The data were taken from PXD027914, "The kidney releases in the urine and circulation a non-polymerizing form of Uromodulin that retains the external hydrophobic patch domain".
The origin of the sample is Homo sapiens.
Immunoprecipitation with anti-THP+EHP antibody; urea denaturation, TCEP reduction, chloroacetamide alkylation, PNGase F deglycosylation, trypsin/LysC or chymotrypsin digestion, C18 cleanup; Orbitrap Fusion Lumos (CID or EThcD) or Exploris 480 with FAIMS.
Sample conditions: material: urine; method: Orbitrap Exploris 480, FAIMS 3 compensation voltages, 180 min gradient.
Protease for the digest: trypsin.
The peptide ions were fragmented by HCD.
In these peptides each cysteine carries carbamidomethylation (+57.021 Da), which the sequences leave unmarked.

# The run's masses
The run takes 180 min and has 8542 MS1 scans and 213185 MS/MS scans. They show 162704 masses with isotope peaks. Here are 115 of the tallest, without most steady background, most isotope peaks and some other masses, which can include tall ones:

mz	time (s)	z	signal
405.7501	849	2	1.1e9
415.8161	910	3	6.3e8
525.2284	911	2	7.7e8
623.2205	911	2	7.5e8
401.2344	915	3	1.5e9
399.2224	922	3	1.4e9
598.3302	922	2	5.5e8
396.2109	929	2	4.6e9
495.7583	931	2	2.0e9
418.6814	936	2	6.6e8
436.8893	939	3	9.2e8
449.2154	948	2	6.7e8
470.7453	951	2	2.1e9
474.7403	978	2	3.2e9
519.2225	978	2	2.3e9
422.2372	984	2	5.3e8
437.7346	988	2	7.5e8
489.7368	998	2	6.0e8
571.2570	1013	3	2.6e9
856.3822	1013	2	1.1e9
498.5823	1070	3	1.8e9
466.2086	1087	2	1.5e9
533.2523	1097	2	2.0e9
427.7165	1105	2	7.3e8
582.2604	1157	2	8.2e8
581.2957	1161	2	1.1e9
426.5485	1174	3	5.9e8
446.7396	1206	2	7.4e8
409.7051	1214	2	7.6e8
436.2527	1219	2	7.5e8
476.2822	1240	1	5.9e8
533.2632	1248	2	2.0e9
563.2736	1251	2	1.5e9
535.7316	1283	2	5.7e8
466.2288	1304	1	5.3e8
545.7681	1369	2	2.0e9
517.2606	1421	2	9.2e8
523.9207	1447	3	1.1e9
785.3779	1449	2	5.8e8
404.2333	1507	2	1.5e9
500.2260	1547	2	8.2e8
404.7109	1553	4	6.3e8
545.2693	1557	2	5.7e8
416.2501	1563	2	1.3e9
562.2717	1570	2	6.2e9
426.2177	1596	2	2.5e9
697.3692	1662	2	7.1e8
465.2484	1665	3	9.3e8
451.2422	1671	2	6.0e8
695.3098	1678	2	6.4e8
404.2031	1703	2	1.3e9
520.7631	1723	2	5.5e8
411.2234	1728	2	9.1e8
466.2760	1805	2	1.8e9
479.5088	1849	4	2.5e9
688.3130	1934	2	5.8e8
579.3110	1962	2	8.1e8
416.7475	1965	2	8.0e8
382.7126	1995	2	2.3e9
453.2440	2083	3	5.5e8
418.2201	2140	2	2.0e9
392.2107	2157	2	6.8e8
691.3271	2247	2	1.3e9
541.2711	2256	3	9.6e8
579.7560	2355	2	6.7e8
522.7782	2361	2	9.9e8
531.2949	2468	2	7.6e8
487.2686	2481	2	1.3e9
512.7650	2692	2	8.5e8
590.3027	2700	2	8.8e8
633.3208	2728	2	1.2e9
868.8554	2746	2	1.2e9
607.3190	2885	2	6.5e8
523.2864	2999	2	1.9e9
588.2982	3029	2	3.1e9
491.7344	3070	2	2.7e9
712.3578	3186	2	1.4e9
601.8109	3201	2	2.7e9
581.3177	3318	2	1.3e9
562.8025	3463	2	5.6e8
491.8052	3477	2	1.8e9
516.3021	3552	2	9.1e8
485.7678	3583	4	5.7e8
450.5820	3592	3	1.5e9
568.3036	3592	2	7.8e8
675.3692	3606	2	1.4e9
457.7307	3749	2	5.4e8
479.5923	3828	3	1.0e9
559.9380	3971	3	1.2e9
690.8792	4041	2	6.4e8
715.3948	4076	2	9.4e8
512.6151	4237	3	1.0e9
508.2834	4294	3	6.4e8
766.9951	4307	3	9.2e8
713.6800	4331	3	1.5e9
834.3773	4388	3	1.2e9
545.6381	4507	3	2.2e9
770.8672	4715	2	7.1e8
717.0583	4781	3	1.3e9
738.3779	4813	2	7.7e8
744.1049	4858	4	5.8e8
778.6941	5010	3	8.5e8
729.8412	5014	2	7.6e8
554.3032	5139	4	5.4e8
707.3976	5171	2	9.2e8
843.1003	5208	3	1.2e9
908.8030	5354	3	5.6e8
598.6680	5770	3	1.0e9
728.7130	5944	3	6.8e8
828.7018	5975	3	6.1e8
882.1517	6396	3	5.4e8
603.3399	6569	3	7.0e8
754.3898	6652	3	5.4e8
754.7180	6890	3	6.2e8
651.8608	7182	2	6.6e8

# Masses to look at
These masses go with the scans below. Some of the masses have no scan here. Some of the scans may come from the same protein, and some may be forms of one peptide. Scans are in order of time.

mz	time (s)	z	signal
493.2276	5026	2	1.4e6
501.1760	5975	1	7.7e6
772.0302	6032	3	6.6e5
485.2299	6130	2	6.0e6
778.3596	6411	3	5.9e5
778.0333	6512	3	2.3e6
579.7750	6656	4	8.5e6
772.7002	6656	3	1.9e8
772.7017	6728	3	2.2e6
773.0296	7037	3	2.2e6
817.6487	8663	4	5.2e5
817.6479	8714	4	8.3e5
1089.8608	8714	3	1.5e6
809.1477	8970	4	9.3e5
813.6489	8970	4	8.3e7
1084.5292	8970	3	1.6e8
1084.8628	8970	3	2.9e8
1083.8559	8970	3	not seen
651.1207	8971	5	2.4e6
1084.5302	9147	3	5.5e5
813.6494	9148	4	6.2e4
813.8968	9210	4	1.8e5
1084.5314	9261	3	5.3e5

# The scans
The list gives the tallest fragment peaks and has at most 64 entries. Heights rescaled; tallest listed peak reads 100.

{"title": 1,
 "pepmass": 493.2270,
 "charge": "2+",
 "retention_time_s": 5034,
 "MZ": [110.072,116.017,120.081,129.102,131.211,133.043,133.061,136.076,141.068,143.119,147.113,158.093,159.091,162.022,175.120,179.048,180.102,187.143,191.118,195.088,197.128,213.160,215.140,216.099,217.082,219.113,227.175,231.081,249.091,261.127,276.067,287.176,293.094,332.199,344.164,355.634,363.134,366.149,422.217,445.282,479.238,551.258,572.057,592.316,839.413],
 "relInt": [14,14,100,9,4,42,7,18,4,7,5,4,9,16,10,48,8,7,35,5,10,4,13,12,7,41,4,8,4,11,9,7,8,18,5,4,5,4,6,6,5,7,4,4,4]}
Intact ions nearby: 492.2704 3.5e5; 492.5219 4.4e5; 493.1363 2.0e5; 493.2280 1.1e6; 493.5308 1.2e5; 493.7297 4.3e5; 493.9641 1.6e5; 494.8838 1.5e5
Peak assignments: y1 (179.048), y2 (293.094), b2 (219.113), b3 (332.199), b4 (445.282), b5 (592.316), y2-NH3 (276.067), a2 (191.118), int(TN) (216.099), int(LL) (227.175), int(M(+15.99)T-H2O) (231.081), int(M(+15.99)T) (249.091), int(LM(+15.99)) (261.127), int(M(+15.99)TN) (363.134), immonium F (120.081), immonium C(cam) (133.043)
Best hit: FALLM(+15.99)TNC
How sure: very strong, 99%
Protein: Uromodulin (UMOD, P07911)

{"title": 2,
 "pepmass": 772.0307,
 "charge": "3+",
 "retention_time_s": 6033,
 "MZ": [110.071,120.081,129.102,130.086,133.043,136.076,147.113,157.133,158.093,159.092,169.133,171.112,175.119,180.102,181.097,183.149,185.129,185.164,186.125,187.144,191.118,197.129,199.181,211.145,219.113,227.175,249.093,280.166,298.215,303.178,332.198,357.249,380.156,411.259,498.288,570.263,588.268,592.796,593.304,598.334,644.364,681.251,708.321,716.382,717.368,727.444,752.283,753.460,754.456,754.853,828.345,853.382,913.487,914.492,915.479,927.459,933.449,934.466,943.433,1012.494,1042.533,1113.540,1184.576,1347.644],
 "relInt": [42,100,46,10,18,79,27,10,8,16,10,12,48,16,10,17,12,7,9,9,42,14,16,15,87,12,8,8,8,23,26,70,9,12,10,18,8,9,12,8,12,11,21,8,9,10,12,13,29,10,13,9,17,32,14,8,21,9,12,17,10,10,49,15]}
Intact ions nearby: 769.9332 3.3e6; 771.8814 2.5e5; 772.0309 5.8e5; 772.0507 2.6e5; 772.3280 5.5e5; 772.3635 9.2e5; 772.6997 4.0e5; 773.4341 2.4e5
Peak assignments: y1 (147.113), y3 (357.249), y6 (644.364), y10 (1012.494), y11 (1113.540), y12 (1184.576), y12++ (592.796), y13 (1347.644), b2 (219.113), b3 (332.198), y1-H2O (129.102), y1-NH3 (130.086), a2 (191.118), int(AL-CO) (157.133), int(PL-CO) (183.149), int(AL) (185.129), int(LL-CO) (199.181), int(PL) (211.145), int(LL) (227.175), int(M(+15.99)T) (249.093), int(ALL) (298.215), immonium F (120.081), immonium C(cam) (133.043), immonium Y (136.076)
Best hit: FALLM(+15.99)TNCYATPSSN(-17.03)ATDPLK
How sure: very weak, 35%
Protein: Uromodulin (UMOD, P07911), if the peptide is right

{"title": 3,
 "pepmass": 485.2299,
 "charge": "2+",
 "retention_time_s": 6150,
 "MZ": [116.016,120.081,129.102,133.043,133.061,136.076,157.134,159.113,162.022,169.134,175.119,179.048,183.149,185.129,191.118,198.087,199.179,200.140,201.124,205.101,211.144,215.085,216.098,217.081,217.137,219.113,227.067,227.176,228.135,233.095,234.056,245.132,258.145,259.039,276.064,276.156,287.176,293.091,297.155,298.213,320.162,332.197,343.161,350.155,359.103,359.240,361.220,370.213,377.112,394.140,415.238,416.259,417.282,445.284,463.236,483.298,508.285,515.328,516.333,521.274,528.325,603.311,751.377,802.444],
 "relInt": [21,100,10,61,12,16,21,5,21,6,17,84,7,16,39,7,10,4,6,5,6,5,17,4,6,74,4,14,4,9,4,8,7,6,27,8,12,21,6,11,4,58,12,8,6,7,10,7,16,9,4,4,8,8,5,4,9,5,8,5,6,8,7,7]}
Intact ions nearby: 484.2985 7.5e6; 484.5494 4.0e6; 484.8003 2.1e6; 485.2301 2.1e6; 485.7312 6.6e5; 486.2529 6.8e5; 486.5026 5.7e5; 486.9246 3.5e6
Against scan 1, this peptide measures about 15.99 Da lighter. The peaks in common include scan 1's b2, b3, b4, y1 and y2.
Peak assignments: y1 (179.048), y2 (293.091), y3 (394.140), b2 (219.113), b3 (332.197), b4 (445.284), y2-NH3 (276.064), y3-NH3 (377.112), a2 (191.118), int(AL-CO) (157.134), int(AL) (185.129), int(TN-H2O) (198.087), int(LL-CO) (199.179), int(MT-CO) (205.101), int(MT-H2O) (215.085), int(TN) (216.098), int(LM-CO) (217.137), int(LL) (227.176), int(MT) (233.095), int(LM) (245.132), int(ALL) (298.213), immonium F (120.081), immonium C(cam) (133.043)
Best hit: FALLMTNC
How sure: very strong, 99%
Protein: Uromodulin (UMOD, P07911)

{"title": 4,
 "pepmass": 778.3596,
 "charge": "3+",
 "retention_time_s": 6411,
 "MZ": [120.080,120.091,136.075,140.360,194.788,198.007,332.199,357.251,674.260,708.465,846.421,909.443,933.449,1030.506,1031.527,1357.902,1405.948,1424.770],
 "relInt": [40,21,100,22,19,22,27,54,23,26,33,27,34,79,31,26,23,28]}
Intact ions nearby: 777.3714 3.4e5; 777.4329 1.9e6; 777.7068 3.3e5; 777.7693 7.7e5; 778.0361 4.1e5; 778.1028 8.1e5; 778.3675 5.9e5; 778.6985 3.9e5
Peak assignments: y3 (357.251), y8 (846.421), y9 (933.449), y10 (1030.506), b3 (332.199), immonium F (120.080), immonium Y (136.075)
Best hit: FALLM(+15.99)TN(+0.98)CYATPSSN(+0.98)ATDPLK
How sure: moderate, 80%
Protein: Uromodulin (UMOD, P07911), if the peptide is right

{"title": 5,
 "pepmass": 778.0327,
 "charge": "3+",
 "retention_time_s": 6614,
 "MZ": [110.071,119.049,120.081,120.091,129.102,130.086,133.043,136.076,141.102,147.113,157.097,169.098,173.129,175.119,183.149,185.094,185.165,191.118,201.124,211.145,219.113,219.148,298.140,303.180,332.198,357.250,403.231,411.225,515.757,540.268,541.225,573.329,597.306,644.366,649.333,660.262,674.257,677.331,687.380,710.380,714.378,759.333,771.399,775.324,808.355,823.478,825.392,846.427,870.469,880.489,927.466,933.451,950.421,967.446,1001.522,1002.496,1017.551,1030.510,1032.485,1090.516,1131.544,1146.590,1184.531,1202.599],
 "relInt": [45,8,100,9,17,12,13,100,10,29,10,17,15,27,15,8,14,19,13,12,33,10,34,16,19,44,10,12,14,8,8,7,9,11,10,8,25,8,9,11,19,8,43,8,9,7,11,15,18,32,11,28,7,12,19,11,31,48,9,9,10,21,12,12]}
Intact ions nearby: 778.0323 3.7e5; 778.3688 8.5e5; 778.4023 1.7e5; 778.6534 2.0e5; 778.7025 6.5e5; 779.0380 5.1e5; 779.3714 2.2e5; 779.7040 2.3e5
Peak assignments: y1 (147.113), y3 (357.250), y5 (573.329), y6 (644.366), y8 (846.427), y9 (933.451), y10 (1030.510), y10++ (515.757), y11 (1131.544), y12 (1202.599), b2 (219.113), b3 (332.198), b8 (967.446), y1-H2O (129.102), y1-NH3 (130.086), b8-NH3 (950.421), b10-NH3 (1184.531), a2 (191.118), int(PS-CO) (157.097), int(PL-CO) (183.149), int(PS) (185.094), int(PL) (211.145), immonium F (120.081), immonium C(cam) (133.043), immonium Y (136.076)
Best hit: FALLM(+15.99)TNCYATPSSN(+0.98)ATDPLK
How sure: strong, 95%
Protein: Uromodulin (UMOD, P07911)

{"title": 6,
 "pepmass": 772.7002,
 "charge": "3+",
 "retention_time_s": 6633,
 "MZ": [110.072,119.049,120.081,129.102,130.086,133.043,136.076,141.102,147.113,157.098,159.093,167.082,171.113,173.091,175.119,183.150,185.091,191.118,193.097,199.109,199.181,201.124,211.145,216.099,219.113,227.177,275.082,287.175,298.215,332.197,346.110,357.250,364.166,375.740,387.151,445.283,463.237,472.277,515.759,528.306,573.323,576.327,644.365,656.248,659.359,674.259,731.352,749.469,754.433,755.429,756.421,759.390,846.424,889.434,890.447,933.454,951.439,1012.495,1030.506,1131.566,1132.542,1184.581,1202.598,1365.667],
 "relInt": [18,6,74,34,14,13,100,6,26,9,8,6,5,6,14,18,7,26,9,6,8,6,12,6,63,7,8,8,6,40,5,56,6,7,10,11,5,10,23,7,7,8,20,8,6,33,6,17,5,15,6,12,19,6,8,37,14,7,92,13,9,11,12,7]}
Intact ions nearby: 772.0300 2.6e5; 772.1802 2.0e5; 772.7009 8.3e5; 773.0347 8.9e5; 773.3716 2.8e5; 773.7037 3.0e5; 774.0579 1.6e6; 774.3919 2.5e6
Against scan 5, this peptide measures about 16.00 Da lighter. Shared peaks include scan 5's y5, y6, y8, y9, y10, y10++, y11 and y12. Moved by the same mass: scan 5's b8 to 951.439.
Peak assignments: y1 (147.113), y3 (357.250), y4 (472.277), y5 (573.323), y6 (644.365), y7 (759.390), y8 (846.424), y9 (933.454), y10 (1030.506), y10++ (515.759), y11 (1131.566), y12 (1202.598), y13 (1365.667), b2 (219.113), b3 (332.197), b4 (445.283), b5 (576.327), b8 (951.439), y1-H2O (129.102), y1-NH3 (130.086), y10-H2O (1012.495), y12-H2O (1184.581), b6-H2O (659.359), a2 (191.118), int(PS-CO) (157.098), int(PS-H2O) (167.082), int(TP-CO) (171.113), int(AT) (173.091), int(PL-CO) (183.150), int(PS) (185.091), int(TP) (199.109), int(LL-CO) (199.181), int(PL) (211.145), int(TN) (216.099), int(LL) (227.177), int(NC) (275.082), int(ALL) (298.215), int(PSSN(+0.98)) (387.151), immonium F (120.081), immonium C(cam) (133.043), immonium Y (136.076)
Best hit: FALLMTNCYATPSSN(+0.98)ATDPLK
How sure: very strong, 99%
Protein: Uromodulin (UMOD, P07911)

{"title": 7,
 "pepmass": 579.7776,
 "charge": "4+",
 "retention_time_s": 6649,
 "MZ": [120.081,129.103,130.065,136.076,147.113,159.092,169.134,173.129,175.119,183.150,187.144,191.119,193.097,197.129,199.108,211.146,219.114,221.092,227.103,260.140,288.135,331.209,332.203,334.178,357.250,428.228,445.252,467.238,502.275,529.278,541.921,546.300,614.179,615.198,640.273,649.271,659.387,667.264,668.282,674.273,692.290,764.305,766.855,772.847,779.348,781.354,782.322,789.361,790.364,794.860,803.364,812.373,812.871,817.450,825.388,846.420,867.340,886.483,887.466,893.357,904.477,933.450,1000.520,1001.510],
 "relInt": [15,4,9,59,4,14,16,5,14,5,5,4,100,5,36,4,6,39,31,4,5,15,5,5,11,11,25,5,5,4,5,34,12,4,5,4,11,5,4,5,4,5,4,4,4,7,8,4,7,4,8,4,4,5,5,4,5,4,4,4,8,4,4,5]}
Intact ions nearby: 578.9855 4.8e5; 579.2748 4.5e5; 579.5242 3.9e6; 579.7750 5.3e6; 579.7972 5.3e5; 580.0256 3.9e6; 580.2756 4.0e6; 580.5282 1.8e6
Same neutral mass and time as scan 6, whose b2, b3, y3, y8 and y9 are here too. So this is probably the same peptide, though this scan can't settle it alone.
Peak assignments: -
Best hit: unidentified

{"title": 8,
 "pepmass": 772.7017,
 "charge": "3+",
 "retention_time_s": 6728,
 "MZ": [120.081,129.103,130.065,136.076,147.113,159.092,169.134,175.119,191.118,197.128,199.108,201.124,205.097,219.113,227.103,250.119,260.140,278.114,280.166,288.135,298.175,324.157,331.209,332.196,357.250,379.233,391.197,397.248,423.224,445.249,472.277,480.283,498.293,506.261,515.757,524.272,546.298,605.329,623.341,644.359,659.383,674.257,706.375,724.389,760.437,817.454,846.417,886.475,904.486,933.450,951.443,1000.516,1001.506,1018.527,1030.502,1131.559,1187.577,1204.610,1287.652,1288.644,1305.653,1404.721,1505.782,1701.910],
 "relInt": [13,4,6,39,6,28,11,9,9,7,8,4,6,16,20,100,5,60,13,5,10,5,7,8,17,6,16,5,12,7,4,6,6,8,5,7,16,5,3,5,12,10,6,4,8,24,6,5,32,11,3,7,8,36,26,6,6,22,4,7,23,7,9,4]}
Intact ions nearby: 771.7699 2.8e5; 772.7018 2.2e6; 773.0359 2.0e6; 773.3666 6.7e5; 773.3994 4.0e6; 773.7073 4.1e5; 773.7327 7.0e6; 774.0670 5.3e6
Same precursor as scan 6, but 2 min later. The peaks in common include that scan's y3, y4, y6, y8, y9, y10, y10++ and y11.
Peak assignments: y1 (147.113), y3 (357.250), y4 (472.277), y6 (644.359), y8 (846.417), y9 (933.450), y10 (1030.502), y10++ (515.757), y11 (1131.559), b2 (219.113), b3 (332.196), b8 (951.443), y1-H2O (129.103), a2 (191.118), immonium F (120.081), immonium Y (136.076)
Best hit: FALLMTNCYATPSSN(+0.98)ATDPLK
How sure: very strong, 98%
Protein: Uromodulin (UMOD, P07911)

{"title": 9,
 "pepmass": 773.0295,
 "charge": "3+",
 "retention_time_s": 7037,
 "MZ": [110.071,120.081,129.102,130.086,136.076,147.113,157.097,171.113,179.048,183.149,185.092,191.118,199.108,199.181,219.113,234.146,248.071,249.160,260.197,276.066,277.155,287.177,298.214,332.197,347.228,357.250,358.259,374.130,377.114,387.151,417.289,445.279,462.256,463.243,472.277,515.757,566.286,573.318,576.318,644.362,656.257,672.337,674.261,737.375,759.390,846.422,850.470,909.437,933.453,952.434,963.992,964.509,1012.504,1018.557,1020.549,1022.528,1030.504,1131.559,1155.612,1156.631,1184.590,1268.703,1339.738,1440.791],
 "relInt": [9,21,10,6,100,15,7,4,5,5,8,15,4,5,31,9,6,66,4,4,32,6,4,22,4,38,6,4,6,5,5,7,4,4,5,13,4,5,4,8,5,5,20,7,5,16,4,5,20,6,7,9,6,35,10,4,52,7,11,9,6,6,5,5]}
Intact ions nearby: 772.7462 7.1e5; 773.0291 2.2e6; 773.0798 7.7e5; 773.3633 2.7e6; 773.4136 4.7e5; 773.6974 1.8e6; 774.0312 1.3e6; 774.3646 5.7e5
Against scan 8, this peptide measures about 0.98 Da heavier. The peaks in common include that scan's y3, y4, y6, y8, y9, y10, y10++ and y11. Moved by the same mass: that scan's b8 to 952.434.
Peak assignments: y1 (147.113), y2 (260.197), y3 (357.250), y4 (472.277), y6 (644.362), y7 (759.390), y8 (846.422), y9 (933.453), y10 (1030.504), y10++ (515.757), y11 (1131.559), y11++ (566.286), b2 (219.113), b3 (332.197), b4 (445.279), b5 (576.318), b8 (952.434), y1-H2O (129.102), y1-NH3 (130.086), y10-H2O (1012.504), y12-H2O (1184.590), a2 (191.118), a4 (417.289), int(PS-CO) (157.097), int(TP-CO) (171.113), int(PS) (185.092), int(TP) (199.108), int(N(+0.98)C-CO) (248.071), int(N(+0.98)C) (276.066), int(ALL) (298.214), int(TN(+0.98)C) (377.114), int(PSSN(+0.98)) (387.151), immonium F (120.081), immonium Y (136.076)
Best hit: FALLMTN(+0.98)CYATPSSN(+0.98)ATDPLK
How sure: strong, 95%
Protein: Uromodulin (UMOD, P07911)

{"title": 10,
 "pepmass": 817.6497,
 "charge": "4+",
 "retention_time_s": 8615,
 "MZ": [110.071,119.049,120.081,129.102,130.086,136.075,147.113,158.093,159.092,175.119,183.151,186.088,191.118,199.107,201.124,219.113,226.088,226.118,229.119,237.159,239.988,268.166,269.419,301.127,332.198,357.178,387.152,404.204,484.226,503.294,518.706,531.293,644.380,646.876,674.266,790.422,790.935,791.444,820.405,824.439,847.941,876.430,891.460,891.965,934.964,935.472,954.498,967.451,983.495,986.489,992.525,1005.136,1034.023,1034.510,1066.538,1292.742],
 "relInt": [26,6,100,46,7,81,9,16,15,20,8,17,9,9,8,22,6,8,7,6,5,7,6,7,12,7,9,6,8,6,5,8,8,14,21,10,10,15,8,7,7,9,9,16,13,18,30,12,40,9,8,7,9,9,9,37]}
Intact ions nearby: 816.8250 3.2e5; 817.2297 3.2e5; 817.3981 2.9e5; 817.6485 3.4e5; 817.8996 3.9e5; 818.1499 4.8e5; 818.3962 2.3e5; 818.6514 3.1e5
Compared with scan 5, the neutral mass is about 935.49 Da heavier. Recurring here: that scan's b2, b3 and b8. Shifted by that mass, divided by the ion's charge: that scan's y3 to 1292.742 (y10 here), y10++ to 983.495 (y17++ here).
Peak assignments: y1 (175.119), y4 (531.293), y5 (644.380), y6 (791.444), y7 (954.498), y10 (1292.742), y10++ (646.876), y13++ (790.422), y14++ (847.941), y15++ (891.460), y16++ (934.964), y17++ (983.495), y18++ (1034.023), b2 (219.113), b3 (332.198), b8 (967.451), y1-NH3 (158.093), a2 (191.118), int(TP) (199.107), int(IQD) (357.178), int(PSSN(+0.98)) (387.152), immonium F (120.081), immonium Y (136.075), y15++ isotope (891.965), y16++ isotope (935.472)
Best hit: FALLM(+15.99)TNCYATPSSN(+0.98)ATDPLKYFIIQDR
How sure: strong, 95%
Protein: Uromodulin (UMOD, P07911)

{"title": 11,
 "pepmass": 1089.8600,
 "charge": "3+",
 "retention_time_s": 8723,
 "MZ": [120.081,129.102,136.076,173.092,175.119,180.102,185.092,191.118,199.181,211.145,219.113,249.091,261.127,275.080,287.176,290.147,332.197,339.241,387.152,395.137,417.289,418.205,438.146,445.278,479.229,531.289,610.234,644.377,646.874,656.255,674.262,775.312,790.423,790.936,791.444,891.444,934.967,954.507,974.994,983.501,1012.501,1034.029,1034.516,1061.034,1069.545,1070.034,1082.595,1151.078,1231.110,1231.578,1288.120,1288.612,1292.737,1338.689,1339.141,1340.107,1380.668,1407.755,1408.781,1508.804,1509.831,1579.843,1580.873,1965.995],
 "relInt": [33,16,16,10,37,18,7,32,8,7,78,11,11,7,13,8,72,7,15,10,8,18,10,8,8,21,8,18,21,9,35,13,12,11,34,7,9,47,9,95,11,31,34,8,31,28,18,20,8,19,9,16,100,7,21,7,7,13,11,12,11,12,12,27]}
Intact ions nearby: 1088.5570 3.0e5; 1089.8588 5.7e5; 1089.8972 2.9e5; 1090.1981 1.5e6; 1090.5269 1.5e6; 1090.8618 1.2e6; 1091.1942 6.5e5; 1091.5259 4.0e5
Same neutral mass as scan 10, in a different charge state, but 2 min later. The peaks in common include scan 10's y6, y7, y10, y10++, y13++, y16++, y17++ and y18++.
Peak assignments: y1 (175.119), y2 (290.147), y3 (418.205), y4 (531.289), y5 (644.377), y6 (791.444), y7 (954.507), y8 (1082.595), y10 (1292.737), y10++ (646.874), y11 (1407.755), y12 (1508.804), y13 (1579.843), y13++ (790.423), y16++ (934.967), y17 (1965.995), y17++ (983.501), y18++ (1034.029), y19++ (1069.545), y20++ (1151.078), y22++ (1288.120), b2 (219.113), b3 (332.197), b4 (445.278), y17-NH3++ (974.994), y19-NH3++ (1061.034), a2 (191.118), a4 (417.289), int(AT) (173.092), int(PS) (185.092), int(PL) (211.145), int(M(+15.99)T) (249.091), int(LM(+15.99)) (261.127), int(NC) (275.080), int(PLK) (339.241), int(PSSN(+0.98)) (387.152), int(CYA) (395.137), int(NCY) (438.146), immonium F (120.081), immonium Y (136.076), y22++ isotope (1288.612)
Best hit: FALLM(+15.99)TNCYATPSSN(+0.98)ATDPLKYFIIQDR
How sure: strong, 95%
Protein: Uromodulin (UMOD, P07911)

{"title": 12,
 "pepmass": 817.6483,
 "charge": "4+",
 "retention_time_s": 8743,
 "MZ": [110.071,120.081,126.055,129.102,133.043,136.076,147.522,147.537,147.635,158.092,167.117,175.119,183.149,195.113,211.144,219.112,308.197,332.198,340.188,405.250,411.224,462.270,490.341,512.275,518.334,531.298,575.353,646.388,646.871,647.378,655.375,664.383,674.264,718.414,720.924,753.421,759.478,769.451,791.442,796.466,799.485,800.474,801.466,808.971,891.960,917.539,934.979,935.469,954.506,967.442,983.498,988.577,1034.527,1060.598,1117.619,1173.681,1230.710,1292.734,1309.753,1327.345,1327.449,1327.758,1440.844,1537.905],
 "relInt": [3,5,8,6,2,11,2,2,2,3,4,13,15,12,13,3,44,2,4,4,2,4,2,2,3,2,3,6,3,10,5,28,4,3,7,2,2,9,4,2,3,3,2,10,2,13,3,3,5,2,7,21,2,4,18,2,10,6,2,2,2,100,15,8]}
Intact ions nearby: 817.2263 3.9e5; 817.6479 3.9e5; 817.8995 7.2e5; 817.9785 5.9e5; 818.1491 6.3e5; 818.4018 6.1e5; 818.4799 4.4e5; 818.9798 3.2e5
The same precursor as scan 10, but 2 min later. Recurring here: that scan's y1, y4, y6, y7, y10, y10++, y16++ and y17++.
Peak assignments: y1 (175.119), y4 (531.298), y6 (791.442), y7 (954.506), y10 (1292.734), y10++ (646.871), y16++ (934.979), y17++ (983.498), b2 (219.112), b3 (332.198), b8 (967.442), y1-NH3 (158.092), immonium F (120.081), immonium C(cam) (133.043), immonium Y (136.076)
Best hit: FALLM(+15.99)TNCYATPSSN(+0.98)ATDPLKYFIIQDR
How sure: moderate, 80%
Protein: Uromodulin (UMOD, P07911), if the peptide is right

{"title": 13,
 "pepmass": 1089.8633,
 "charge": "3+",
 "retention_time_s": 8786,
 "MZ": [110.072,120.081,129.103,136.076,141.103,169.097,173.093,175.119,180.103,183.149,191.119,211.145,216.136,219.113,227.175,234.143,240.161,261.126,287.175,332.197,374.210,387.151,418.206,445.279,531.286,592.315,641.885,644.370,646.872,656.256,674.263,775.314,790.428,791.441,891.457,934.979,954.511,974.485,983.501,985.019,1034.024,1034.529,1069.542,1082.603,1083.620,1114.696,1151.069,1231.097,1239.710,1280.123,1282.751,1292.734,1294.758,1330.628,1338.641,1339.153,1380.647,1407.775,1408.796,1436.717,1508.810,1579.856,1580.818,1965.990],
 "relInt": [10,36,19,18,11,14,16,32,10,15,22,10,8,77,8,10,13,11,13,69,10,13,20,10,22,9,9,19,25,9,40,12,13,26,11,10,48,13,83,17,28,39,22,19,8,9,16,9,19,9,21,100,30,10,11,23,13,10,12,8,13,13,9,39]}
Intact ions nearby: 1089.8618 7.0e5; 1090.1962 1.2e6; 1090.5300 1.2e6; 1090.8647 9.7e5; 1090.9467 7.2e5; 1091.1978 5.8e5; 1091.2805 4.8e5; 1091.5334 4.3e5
The same neutral mass as scan 10, at another charge, but 3 min later. Recurring here: that scan's y7, y10, y10++, y13++, y15++, y16++, y17++ and y18++.
Peak assignments: y1 (175.119), y3 (418.206), y4 (531.286), y5 (644.370), y6 (791.441), y7 (954.511), y8 (1082.603), y10 (1292.734), y10++ (646.872), y11 (1407.775), y12 (1508.810), y13 (1579.856), y13++ (790.428), y15++ (891.457), y16++ (934.979), y17 (1965.990), y17++ (983.501), y18++ (1034.024), y19++ (1069.542), y20++ (1151.069), y21++ (1231.097), y23++ (1338.641), b2 (219.113), b3 (332.197), b4 (445.279), b5 (592.315), y17-H2O++ (974.485), a2 (191.119), int(AT) (173.093), int(PL-CO) (183.149), int(PL) (211.145), int(LL) (227.175), int(LM(+15.99)) (261.126), int(LLM(+15.99)) (374.210), int(PSSN(+0.98)) (387.151), immonium F (120.081), immonium Y (136.076), y18++ isotope (1034.529), y23++ isotope (1339.153)
Best hit: FALLM(+15.99)TNCYATPSSN(+0.98)ATDPLKYFIIQDR
How sure: very strong, 98%
Protein: Uromodulin (UMOD, P07911)

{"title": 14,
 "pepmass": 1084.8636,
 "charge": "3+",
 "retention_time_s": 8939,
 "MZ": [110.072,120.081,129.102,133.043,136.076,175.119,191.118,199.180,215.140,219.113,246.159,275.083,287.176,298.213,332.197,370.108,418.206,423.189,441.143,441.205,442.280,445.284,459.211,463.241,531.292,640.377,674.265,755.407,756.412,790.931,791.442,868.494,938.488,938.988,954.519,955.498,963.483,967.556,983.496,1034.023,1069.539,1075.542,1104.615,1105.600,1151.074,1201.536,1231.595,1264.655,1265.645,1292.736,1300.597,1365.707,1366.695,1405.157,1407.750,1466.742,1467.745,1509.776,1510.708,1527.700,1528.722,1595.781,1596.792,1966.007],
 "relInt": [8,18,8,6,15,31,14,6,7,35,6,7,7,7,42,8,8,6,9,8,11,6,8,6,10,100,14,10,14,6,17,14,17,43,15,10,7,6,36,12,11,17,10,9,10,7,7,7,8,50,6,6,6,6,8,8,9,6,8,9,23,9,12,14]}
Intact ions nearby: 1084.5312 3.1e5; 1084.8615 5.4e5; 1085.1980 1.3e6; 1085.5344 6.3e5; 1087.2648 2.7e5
Peak assignments: y1 (175.119), y3 (418.206), y4 (531.292), y6 (791.442), y7 (954.519), y10 (1292.736), y11 (1407.750), y17 (1966.007), y17++ (983.496), y18++ (1034.023), y19++ (1069.539), y20++ (1151.074), b2 (219.113), b3 (332.197), b4 (445.284), a2 (191.118), int(ALL) (298.213), immonium F (120.081), immonium C(cam) (133.043), immonium Y (136.076)
Best hit: FALLMTNCYATPSSN(+0.98)ATDPLKYFIIQDR isolated at M+1
How sure: strong, 90%
Protein: Uromodulin (UMOD, P07911)

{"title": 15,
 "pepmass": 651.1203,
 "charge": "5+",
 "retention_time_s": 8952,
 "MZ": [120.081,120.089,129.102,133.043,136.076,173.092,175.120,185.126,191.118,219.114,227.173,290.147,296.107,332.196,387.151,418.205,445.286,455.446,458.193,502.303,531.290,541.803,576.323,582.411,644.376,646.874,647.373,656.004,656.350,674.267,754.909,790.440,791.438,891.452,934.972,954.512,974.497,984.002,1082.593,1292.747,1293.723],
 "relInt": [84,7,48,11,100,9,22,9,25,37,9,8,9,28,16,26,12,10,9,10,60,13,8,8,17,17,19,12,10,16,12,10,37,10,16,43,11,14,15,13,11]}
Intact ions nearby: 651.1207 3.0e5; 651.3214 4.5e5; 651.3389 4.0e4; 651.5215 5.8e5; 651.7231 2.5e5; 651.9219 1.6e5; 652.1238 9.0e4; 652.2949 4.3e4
Compared with scan 11, this peptide measures about 15.99 Da lighter. The peaks in common include scan 11's y5, y6, y7, y8, y10, y10++, y13++ and y16++.
Peak assignments: y1 (175.120), y2 (290.147), y3 (418.205), y4 (531.290), y5 (644.376), y6 (791.438), y7 (954.512), y8 (1082.593), y8++ (541.803), y10 (1292.747), y10++ (646.874), y12++ (754.909), y13++ (790.440), y15++ (891.452), y16++ (934.972), y17+++ (656.004), b2 (219.114), b3 (332.196), b4 (445.286), b5 (576.323), y17-H2O++ (974.497), a2 (191.118), int(AT) (173.092), int(PSSN(+0.98)) (387.151), int(PSSN(+0.98)A) (458.193), int(PLKY) (502.303), immonium F (120.081), immonium C(cam) (133.043), immonium Y (136.076), y10++ isotope (647.373)
Best hit: FALLMTNCYATPSSN(+0.98)ATDPLKYFIIQDR
How sure: strong, 90%
Protein: Uromodulin (UMOD, P07911)

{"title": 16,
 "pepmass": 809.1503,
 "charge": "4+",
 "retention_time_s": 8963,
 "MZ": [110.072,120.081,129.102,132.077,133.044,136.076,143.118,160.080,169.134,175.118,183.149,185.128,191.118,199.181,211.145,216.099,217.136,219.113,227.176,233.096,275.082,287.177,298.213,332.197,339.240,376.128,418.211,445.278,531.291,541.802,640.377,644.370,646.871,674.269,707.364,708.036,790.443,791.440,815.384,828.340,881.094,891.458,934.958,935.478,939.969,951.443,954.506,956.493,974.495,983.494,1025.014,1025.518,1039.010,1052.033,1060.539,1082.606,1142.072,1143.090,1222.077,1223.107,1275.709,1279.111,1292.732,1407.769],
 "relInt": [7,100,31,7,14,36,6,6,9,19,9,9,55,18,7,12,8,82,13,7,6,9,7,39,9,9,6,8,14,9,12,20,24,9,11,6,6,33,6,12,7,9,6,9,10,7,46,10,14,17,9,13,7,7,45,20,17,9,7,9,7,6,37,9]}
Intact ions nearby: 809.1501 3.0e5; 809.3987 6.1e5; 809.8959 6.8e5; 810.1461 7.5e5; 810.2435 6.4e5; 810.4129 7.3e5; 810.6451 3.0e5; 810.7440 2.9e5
Against scan 15, this peptide measures about 17.99 Da lighter. The peaks in common include scan 15's y5, y6, y7, y8, y8++, y10, y10++ and y13++.
Peak assignments: y1 (175.118), y3 (418.211), y4 (531.291), y5 (644.370), y6 (791.440), y7 (954.506), y8 (1082.606), y8++ (541.802), y10 (1292.732), y10++ (646.871), y11 (1407.769), y13++ (790.443), y17++ (974.495), y18++ (1025.014), y19++ (1060.539), y19+++ (707.364), y20++ (1142.072), y22++ (1279.111), b2 (219.113), b3 (332.197), b4 (445.278), b8 (951.443), b22++ (1222.077), y10-NH3 (1275.709), y19-NH3++ (1052.033), a2 (191.118), int(PL-CO) (183.149), int(AL) (185.128), int(LL-CO) (199.181), int(PL) (211.145), int(TN) (216.099), int(LL) (227.176), int(MT) (233.096), int(NC) (275.082), int(ALL) (298.213), int(PLK) (339.240), int(TNC) (376.128), immonium F (120.081), immonium C(cam) (133.044), immonium Y (136.076), y18++ isotope (1025.518)
Best hit: FALLMTNCYATPSSN(-17.03)ATDPLKYFIIQDR
How sure: moderate, 65%
Protein: Uromodulin (UMOD, P07911), if the peptide is right

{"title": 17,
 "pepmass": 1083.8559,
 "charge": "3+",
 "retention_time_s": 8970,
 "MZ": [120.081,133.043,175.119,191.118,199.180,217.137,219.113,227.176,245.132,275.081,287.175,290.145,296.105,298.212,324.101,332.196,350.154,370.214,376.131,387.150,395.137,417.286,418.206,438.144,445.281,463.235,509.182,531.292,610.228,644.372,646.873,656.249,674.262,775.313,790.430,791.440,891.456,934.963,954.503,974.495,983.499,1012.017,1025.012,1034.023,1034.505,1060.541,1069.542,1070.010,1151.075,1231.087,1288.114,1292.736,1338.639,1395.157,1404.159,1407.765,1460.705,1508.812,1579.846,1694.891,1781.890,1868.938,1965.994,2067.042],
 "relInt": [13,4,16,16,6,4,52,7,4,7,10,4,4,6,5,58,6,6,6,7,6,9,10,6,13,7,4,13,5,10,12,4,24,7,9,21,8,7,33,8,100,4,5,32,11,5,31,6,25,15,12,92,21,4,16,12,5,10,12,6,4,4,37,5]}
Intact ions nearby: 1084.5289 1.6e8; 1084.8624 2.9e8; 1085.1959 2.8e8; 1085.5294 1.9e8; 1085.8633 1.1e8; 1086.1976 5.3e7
Relative to scan 11, this peptide measures about 18.01 Da lighter. The peaks in common include that scan's y6, y7, y10, y10++, y11, y12, y13 and y13++. Moved by the same mass, divided by the ion's charge: that scan's y17++ to 974.495, y18++ to 1025.012, y19++ to 1060.541.
Peak assignments: y1 (175.119), y2 (290.145), y3 (418.206), y4 (531.292), y5 (644.372), y6 (791.440), y7 (954.503), y10 (1292.736), y10++ (646.873), y11 (1407.765), y12 (1508.812), y13 (1579.846), y13++ (790.430), y17++ (974.495), y18++ (1025.012), y19++ (1060.541), b2 (219.113), b3 (332.196), b4 (445.281), a2 (191.118), a4 (417.286), int(LL-CO) (199.180), int(LL) (227.176), int(NC) (275.081), int(CY-CO) (296.105), int(ALL) (298.212), int(CY) (324.101), int(TNC) (376.131), int(CYA) (395.137), int(NCY) (438.144), int(NCYA) (509.182), immonium F (120.081), immonium C(cam) (133.043)
Best hit: FALLM(+15.99)TNCYATPSSN(-17.03)ATDPLKYFIIQDR
How sure: moderate, 70%
Protein: Uromodulin (UMOD, P07911), if the peptide is right

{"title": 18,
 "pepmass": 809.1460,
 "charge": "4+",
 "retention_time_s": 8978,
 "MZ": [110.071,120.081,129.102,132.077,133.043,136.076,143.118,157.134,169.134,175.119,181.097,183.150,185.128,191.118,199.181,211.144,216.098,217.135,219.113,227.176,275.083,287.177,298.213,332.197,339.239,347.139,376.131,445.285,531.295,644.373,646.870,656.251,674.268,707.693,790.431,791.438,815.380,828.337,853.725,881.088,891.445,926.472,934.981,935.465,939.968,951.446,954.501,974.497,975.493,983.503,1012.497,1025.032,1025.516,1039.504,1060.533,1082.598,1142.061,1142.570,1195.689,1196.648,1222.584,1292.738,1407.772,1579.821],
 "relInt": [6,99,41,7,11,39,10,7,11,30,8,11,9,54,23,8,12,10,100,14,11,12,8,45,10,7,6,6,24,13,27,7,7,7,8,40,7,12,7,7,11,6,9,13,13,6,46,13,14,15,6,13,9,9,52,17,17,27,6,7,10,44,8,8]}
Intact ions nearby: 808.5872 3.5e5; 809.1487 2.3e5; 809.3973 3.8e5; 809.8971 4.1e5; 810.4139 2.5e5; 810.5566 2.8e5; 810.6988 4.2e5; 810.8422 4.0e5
Against scan 15, the neutral mass is about 18.01 Da lighter. Recurring here: scan 15's y4, y5, y6, y7, y8, y10, y10++ and y13++.
Peak assignments: y1 (175.119), y4 (531.295), y5 (644.373), y6 (791.438), y7 (954.501), y8 (1082.598), y9 (1195.689), y10 (1292.738), y10++ (646.870), y11 (1407.772), y13 (1579.821), y13++ (790.431), y17++ (974.497), y18++ (1025.032), y19++ (1060.533), y20++ (1142.061), b2 (219.113), b3 (332.197), b4 (445.285), b8 (951.446), a2 (191.118), int(AL-CO) (157.134), int(PL-CO) (183.150), int(AL) (185.128), int(LL-CO) (199.181), int(PL) (211.144), int(TN) (216.098), int(LL) (227.176), int(NC) (275.083), int(ALL) (298.213), int(PLK) (339.239), int(MTN) (347.139), int(TNC) (376.131), immonium F (120.081), immonium C(cam) (133.043), immonium Y (136.076), y20++ isotope (1142.570)
Best hit: FALLMTNCYATPSSN(-17.03)ATDPLKYFIIQDR
How sure: moderate, 70%
Protein: Uromodulin (UMOD, P07911), if the peptide is right

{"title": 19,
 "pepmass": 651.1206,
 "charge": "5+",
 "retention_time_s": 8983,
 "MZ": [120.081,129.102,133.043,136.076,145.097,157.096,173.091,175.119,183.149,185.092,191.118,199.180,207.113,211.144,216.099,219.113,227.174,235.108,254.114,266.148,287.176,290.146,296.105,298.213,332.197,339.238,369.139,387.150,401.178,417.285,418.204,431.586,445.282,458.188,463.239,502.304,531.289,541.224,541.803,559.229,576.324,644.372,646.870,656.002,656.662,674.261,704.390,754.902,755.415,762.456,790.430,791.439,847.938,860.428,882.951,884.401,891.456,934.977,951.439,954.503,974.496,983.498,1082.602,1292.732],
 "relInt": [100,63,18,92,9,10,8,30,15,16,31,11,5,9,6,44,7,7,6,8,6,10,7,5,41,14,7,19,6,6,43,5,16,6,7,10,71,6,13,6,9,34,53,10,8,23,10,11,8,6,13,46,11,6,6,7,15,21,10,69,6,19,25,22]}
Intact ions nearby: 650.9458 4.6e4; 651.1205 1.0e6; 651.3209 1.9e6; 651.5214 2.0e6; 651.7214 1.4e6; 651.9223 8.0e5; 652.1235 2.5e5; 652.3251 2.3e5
Same precursor as scan 15. The peaks in common include that scan's y8++, y10, y10++, y12++, y13++, y15++, y16++ and y17+++.
Peak assignments: y1 (175.119), y2 (290.146), y3 (418.204), y4 (531.289), y4++ (266.148), y5 (644.372), y6 (791.439), y7 (954.503), y8 (1082.602), y8++ (541.803), y10 (1292.732), y10++ (646.870), y10+++ (431.586), y11++ (704.390), y12++ (754.902), y13++ (790.430), y14++ (847.938), y15++ (891.456), y16++ (934.977), y17++ (983.498), y17+++ (656.002), b2 (219.113), b3 (332.197), b4 (445.282), b5 (576.324), b8 (951.439), y3-NH3 (401.178), y15-NH3++ (882.951), y17-H2O++ (974.496), a2 (191.118), a4 (417.285), int(AT-CO) (145.097), int(PS-CO) (157.096), int(AT) (173.091), int(PL-CO) (183.149), int(PS) (185.092), int(LL-CO) (199.180), int(YA-CO) (207.113), int(PL) (211.144), int(TN) (216.099), int(LL) (227.174), int(YA) (235.108), int(ALL) (298.213), int(PLK) (339.238), int(PSSN(+0.98)) (387.150), int(PSSN(+0.98)A) (458.188), int(PLKY) (502.304), int(PLKYFI) (762.456), immonium F (120.081), immonium C(cam) (133.043), immonium Y (136.076)
Best hit: FALLMTNCYATPSSN(+0.98)ATDPLKYFIIQDR
How sure: very strong, 98%
Protein: Uromodulin (UMOD, P07911)

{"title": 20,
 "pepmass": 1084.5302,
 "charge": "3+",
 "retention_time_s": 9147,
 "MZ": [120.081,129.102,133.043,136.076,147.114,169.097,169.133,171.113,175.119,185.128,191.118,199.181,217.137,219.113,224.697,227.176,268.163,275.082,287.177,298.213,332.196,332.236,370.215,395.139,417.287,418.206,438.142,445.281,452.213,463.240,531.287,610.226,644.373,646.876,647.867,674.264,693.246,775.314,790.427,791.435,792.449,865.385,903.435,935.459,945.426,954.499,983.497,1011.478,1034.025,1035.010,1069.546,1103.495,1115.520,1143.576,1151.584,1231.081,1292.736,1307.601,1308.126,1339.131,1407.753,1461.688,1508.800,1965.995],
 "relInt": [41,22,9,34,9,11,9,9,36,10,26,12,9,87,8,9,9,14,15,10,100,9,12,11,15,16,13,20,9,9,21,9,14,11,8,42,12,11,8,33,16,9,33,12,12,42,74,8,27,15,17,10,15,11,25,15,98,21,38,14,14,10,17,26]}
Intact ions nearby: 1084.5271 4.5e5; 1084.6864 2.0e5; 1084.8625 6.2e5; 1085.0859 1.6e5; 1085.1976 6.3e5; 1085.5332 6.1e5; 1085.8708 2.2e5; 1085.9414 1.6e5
The same neutral mass as scan 19, at another charge, but 3 min later. The peaks in common include that scan's y4, y5, y6, y7, y10, y10++, y13++ and y17++.
Peak assignments: y1 (175.119), y3 (418.206), y4 (531.287), y5 (644.373), y6 (791.435), y7 (954.499), y10 (1292.736), y10++ (646.876), y11 (1407.753), y12 (1508.800), y13++ (790.427), y17 (1965.995), y17++ (983.497), y18++ (1034.025), y19++ (1069.546), b2 (219.113), b3 (332.196), b4 (445.281), b22++ (1231.081), a2 (191.118), a4 (417.287), int(AL) (185.128), int(LL-CO) (199.181), int(LL) (227.176), int(NC) (275.082), int(ALL) (298.213), int(CYA) (395.139), int(NCY) (438.142), immonium F (120.081), immonium C(cam) (133.043), immonium Y (136.076)
Best hit: FALLMTNCYATPSSN(+0.98)ATDPLKYFIIQDR
How sure: strong, 95%
Protein: Uromodulin (UMOD, P07911)

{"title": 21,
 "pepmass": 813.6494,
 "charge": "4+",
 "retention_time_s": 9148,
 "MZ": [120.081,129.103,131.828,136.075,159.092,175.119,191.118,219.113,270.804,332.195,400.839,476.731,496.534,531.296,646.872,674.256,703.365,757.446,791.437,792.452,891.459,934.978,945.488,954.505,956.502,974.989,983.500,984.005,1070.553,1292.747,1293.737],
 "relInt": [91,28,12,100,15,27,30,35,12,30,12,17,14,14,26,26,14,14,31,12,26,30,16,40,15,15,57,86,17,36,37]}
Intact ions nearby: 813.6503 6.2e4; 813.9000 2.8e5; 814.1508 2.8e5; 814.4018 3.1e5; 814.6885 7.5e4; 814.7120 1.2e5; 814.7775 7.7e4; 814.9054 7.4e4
The same neutral mass as scan 20, in a different charge state and at about the same time. Recurring here: that scan's b2, b3, y1, y6, y7, y10, y10++ and y17++.
Peak assignments: y1 (175.119), y6 (791.437), y7 (954.505), y10 (1292.747), y10++ (646.872), y15++ (891.459), y16++ (934.978), y17++ (983.500), b2 (219.113), b3 (332.195), y17-NH3++ (974.989), a2 (191.118), immonium F (120.081), immonium Y (136.075), y17++ isotope (984.005)
Best hit: FALLMTNCYATPSSN(+0.98)ATDPLKYFIIQDR
How sure: moderate, 80%
Protein: Uromodulin (UMOD, P07911), if the peptide is right

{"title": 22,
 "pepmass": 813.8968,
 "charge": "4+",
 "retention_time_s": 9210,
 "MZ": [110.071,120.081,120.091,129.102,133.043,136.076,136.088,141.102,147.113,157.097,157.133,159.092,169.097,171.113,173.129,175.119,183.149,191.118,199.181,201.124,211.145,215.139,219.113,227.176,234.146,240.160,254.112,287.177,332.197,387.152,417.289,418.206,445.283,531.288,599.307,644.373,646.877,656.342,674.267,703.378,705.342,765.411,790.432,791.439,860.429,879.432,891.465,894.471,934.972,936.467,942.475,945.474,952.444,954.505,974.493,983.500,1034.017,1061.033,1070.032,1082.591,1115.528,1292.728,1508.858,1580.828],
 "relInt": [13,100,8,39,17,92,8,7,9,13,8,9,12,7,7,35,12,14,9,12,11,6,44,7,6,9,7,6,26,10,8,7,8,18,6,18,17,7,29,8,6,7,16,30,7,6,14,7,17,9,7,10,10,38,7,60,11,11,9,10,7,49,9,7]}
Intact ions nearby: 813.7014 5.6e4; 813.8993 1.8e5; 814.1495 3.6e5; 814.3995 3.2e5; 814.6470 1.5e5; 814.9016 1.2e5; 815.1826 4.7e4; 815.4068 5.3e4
Against scan 20, the neutral mass is about 0.99 Da heavier. The peaks in common include scan 20's y5, y6, y7, y10, y10++, y13++, y17++ and y18++.
Peak assignments: y1 (175.119), y3 (418.206), y4 (531.288), y5 (644.373), y6 (791.439), y7 (954.505), y8 (1082.591), y10 (1292.728), y10++ (646.877), y13++ (790.432), y15++ (891.465), y16++ (934.972), y17++ (983.500), y18++ (1034.017), b2 (219.113), b3 (332.197), b4 (445.283), b8 (952.444), y17-H2O++ (974.493), y19-NH3++ (1061.033), a2 (191.118), a4 (417.289), int(PL-CO) (183.149), int(LL-CO) (199.181), int(PL) (211.145), int(LL) (227.176), int(PSSN(+0.98)) (387.152), immonium F (120.081), immonium C(cam) (133.043), immonium Y (136.076)
Best hit: FALLMTN(+0.98)CYATPSSN(+0.98)ATDPLKYFIIQDR
How sure: weak, 60%
Also possible: FALLMTNCYATPSSN(+0.98)ATDPLKYFIIQDR isolated at M+1 [very weak, 25%]
Protein: Uromodulin (UMOD, P07911)

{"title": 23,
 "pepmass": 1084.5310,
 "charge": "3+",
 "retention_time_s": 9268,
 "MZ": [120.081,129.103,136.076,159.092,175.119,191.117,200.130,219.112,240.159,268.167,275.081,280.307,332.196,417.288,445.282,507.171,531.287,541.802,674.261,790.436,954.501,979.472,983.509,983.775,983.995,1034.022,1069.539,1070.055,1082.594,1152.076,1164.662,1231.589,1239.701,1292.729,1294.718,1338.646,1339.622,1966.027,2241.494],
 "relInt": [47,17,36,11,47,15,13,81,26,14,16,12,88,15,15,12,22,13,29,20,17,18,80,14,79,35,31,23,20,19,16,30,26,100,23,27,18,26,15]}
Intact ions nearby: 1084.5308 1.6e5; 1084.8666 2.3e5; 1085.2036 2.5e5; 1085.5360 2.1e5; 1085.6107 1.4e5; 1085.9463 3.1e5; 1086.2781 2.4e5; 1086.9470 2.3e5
The same precursor as scan 20, but 2 min later. Shared peaks include scan 20's y4, y7, y10, y13++, y17, y17++, y18++ and y19++.
Peak assignments: y1 (175.119), y4 (531.287), y7 (954.501), y8 (1082.594), y8++ (541.802), y10 (1292.729), y13++ (790.436), y17 (1966.027), y17++ (983.509), y18++ (1034.022), y19++ (1069.539), y23++ (1338.646), b2 (219.112), b3 (332.196), b4 (445.282), a2 (191.117), a4 (417.288), int(NC) (275.081), int(MTNC) (507.171), immonium F (120.081), immonium Y (136.076)
Best hit: FALLMTNCYATPSSN(+0.98)ATDPLKYFIIQDR
How sure: strong, 85%
Protein: Uromodulin (UMOD, P07911)

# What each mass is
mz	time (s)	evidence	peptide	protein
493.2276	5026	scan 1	FALLM(+15.99)TNC	UMOD
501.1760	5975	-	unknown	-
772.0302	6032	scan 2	FALLM(+15.99)TNCYATPSSN(-17.03)ATDPLK (only a guess)	UMOD, if the peptide is right
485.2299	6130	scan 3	FALLMTNC	UMOD
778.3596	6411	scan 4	FALLM(+15.99)TN(+0.98)CYATPSSN(+0.98)ATDPLK (uncertain)	UMOD, if the peptide is right
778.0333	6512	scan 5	FALLM(+15.99)TNCYATPSSN(+0.98)ATDPLK	UMOD
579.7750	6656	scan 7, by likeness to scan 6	FALLMTNCYATPSSN(+0.98)ATDPLK	UMOD
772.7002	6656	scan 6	FALLMTNCYATPSSN(+0.98)ATDPLK	UMOD
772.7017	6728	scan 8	FALLMTNCYATPSSN(+0.98)ATDPLK	UMOD
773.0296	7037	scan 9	FALLMTN(+0.98)CYATPSSN(+0.98)ATDPLK	UMOD
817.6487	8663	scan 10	FALLM(+15.99)TNCYATPSSN(+0.98)ATDPLKYFIIQDR	UMOD
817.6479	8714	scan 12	FALLM(+15.99)TNCYATPSSN(+0.98)ATDPLKYFIIQDR (uncertain)	UMOD, if the peptide is right
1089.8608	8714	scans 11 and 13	FALLM(+15.99)TNCYATPSSN(+0.98)ATDPLKYFIIQDR	UMOD
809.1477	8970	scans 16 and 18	FALLMTNCYATPSSN(-17.03)ATDPLKYFIIQDR (uncertain)	UMOD, if the peptide is right
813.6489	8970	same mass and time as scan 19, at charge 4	FALLMTNCYATPSSN(+0.98)ATDPLKYFIIQDR	UMOD
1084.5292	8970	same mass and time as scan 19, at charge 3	FALLMTNCYATPSSN(+0.98)ATDPLKYFIIQDR	UMOD
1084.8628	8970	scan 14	FALLMTNCYATPSSN(+0.98)ATDPLKYFIIQDR isolated at M+1	UMOD
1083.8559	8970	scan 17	FALLM(+15.99)TNCYATPSSN(-17.03)ATDPLKYFIIQDR (uncertain)	UMOD, if the peptide is right
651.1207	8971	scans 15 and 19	FALLMTNCYATPSSN(+0.98)ATDPLKYFIIQDR	UMOD
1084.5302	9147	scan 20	FALLMTNCYATPSSN(+0.98)ATDPLKYFIIQDR	UMOD
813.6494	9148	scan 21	FALLMTNCYATPSSN(+0.98)ATDPLKYFIIQDR (uncertain)	UMOD, if the peptide is right
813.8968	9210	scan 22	FALLMTN(+0.98)CYATPSSN(+0.98)ATDPLKYFIIQDR (uncertain)	UMOD
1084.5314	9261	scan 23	FALLMTNCYATPSSN(+0.98)ATDPLKYFIIQDR	UMOD

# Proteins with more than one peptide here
- Scans 1, 3, 5, 6, 8, 9, 10, 11, 13, 14, 15, 19, 20, 22 and 23: 3 peptides of Uromodulin (UMOD, P07911). These scans cover residues 499-526 of its 640 residues. Scans 2, 4, 12, 16, 17, 18 and 21 may belong here too.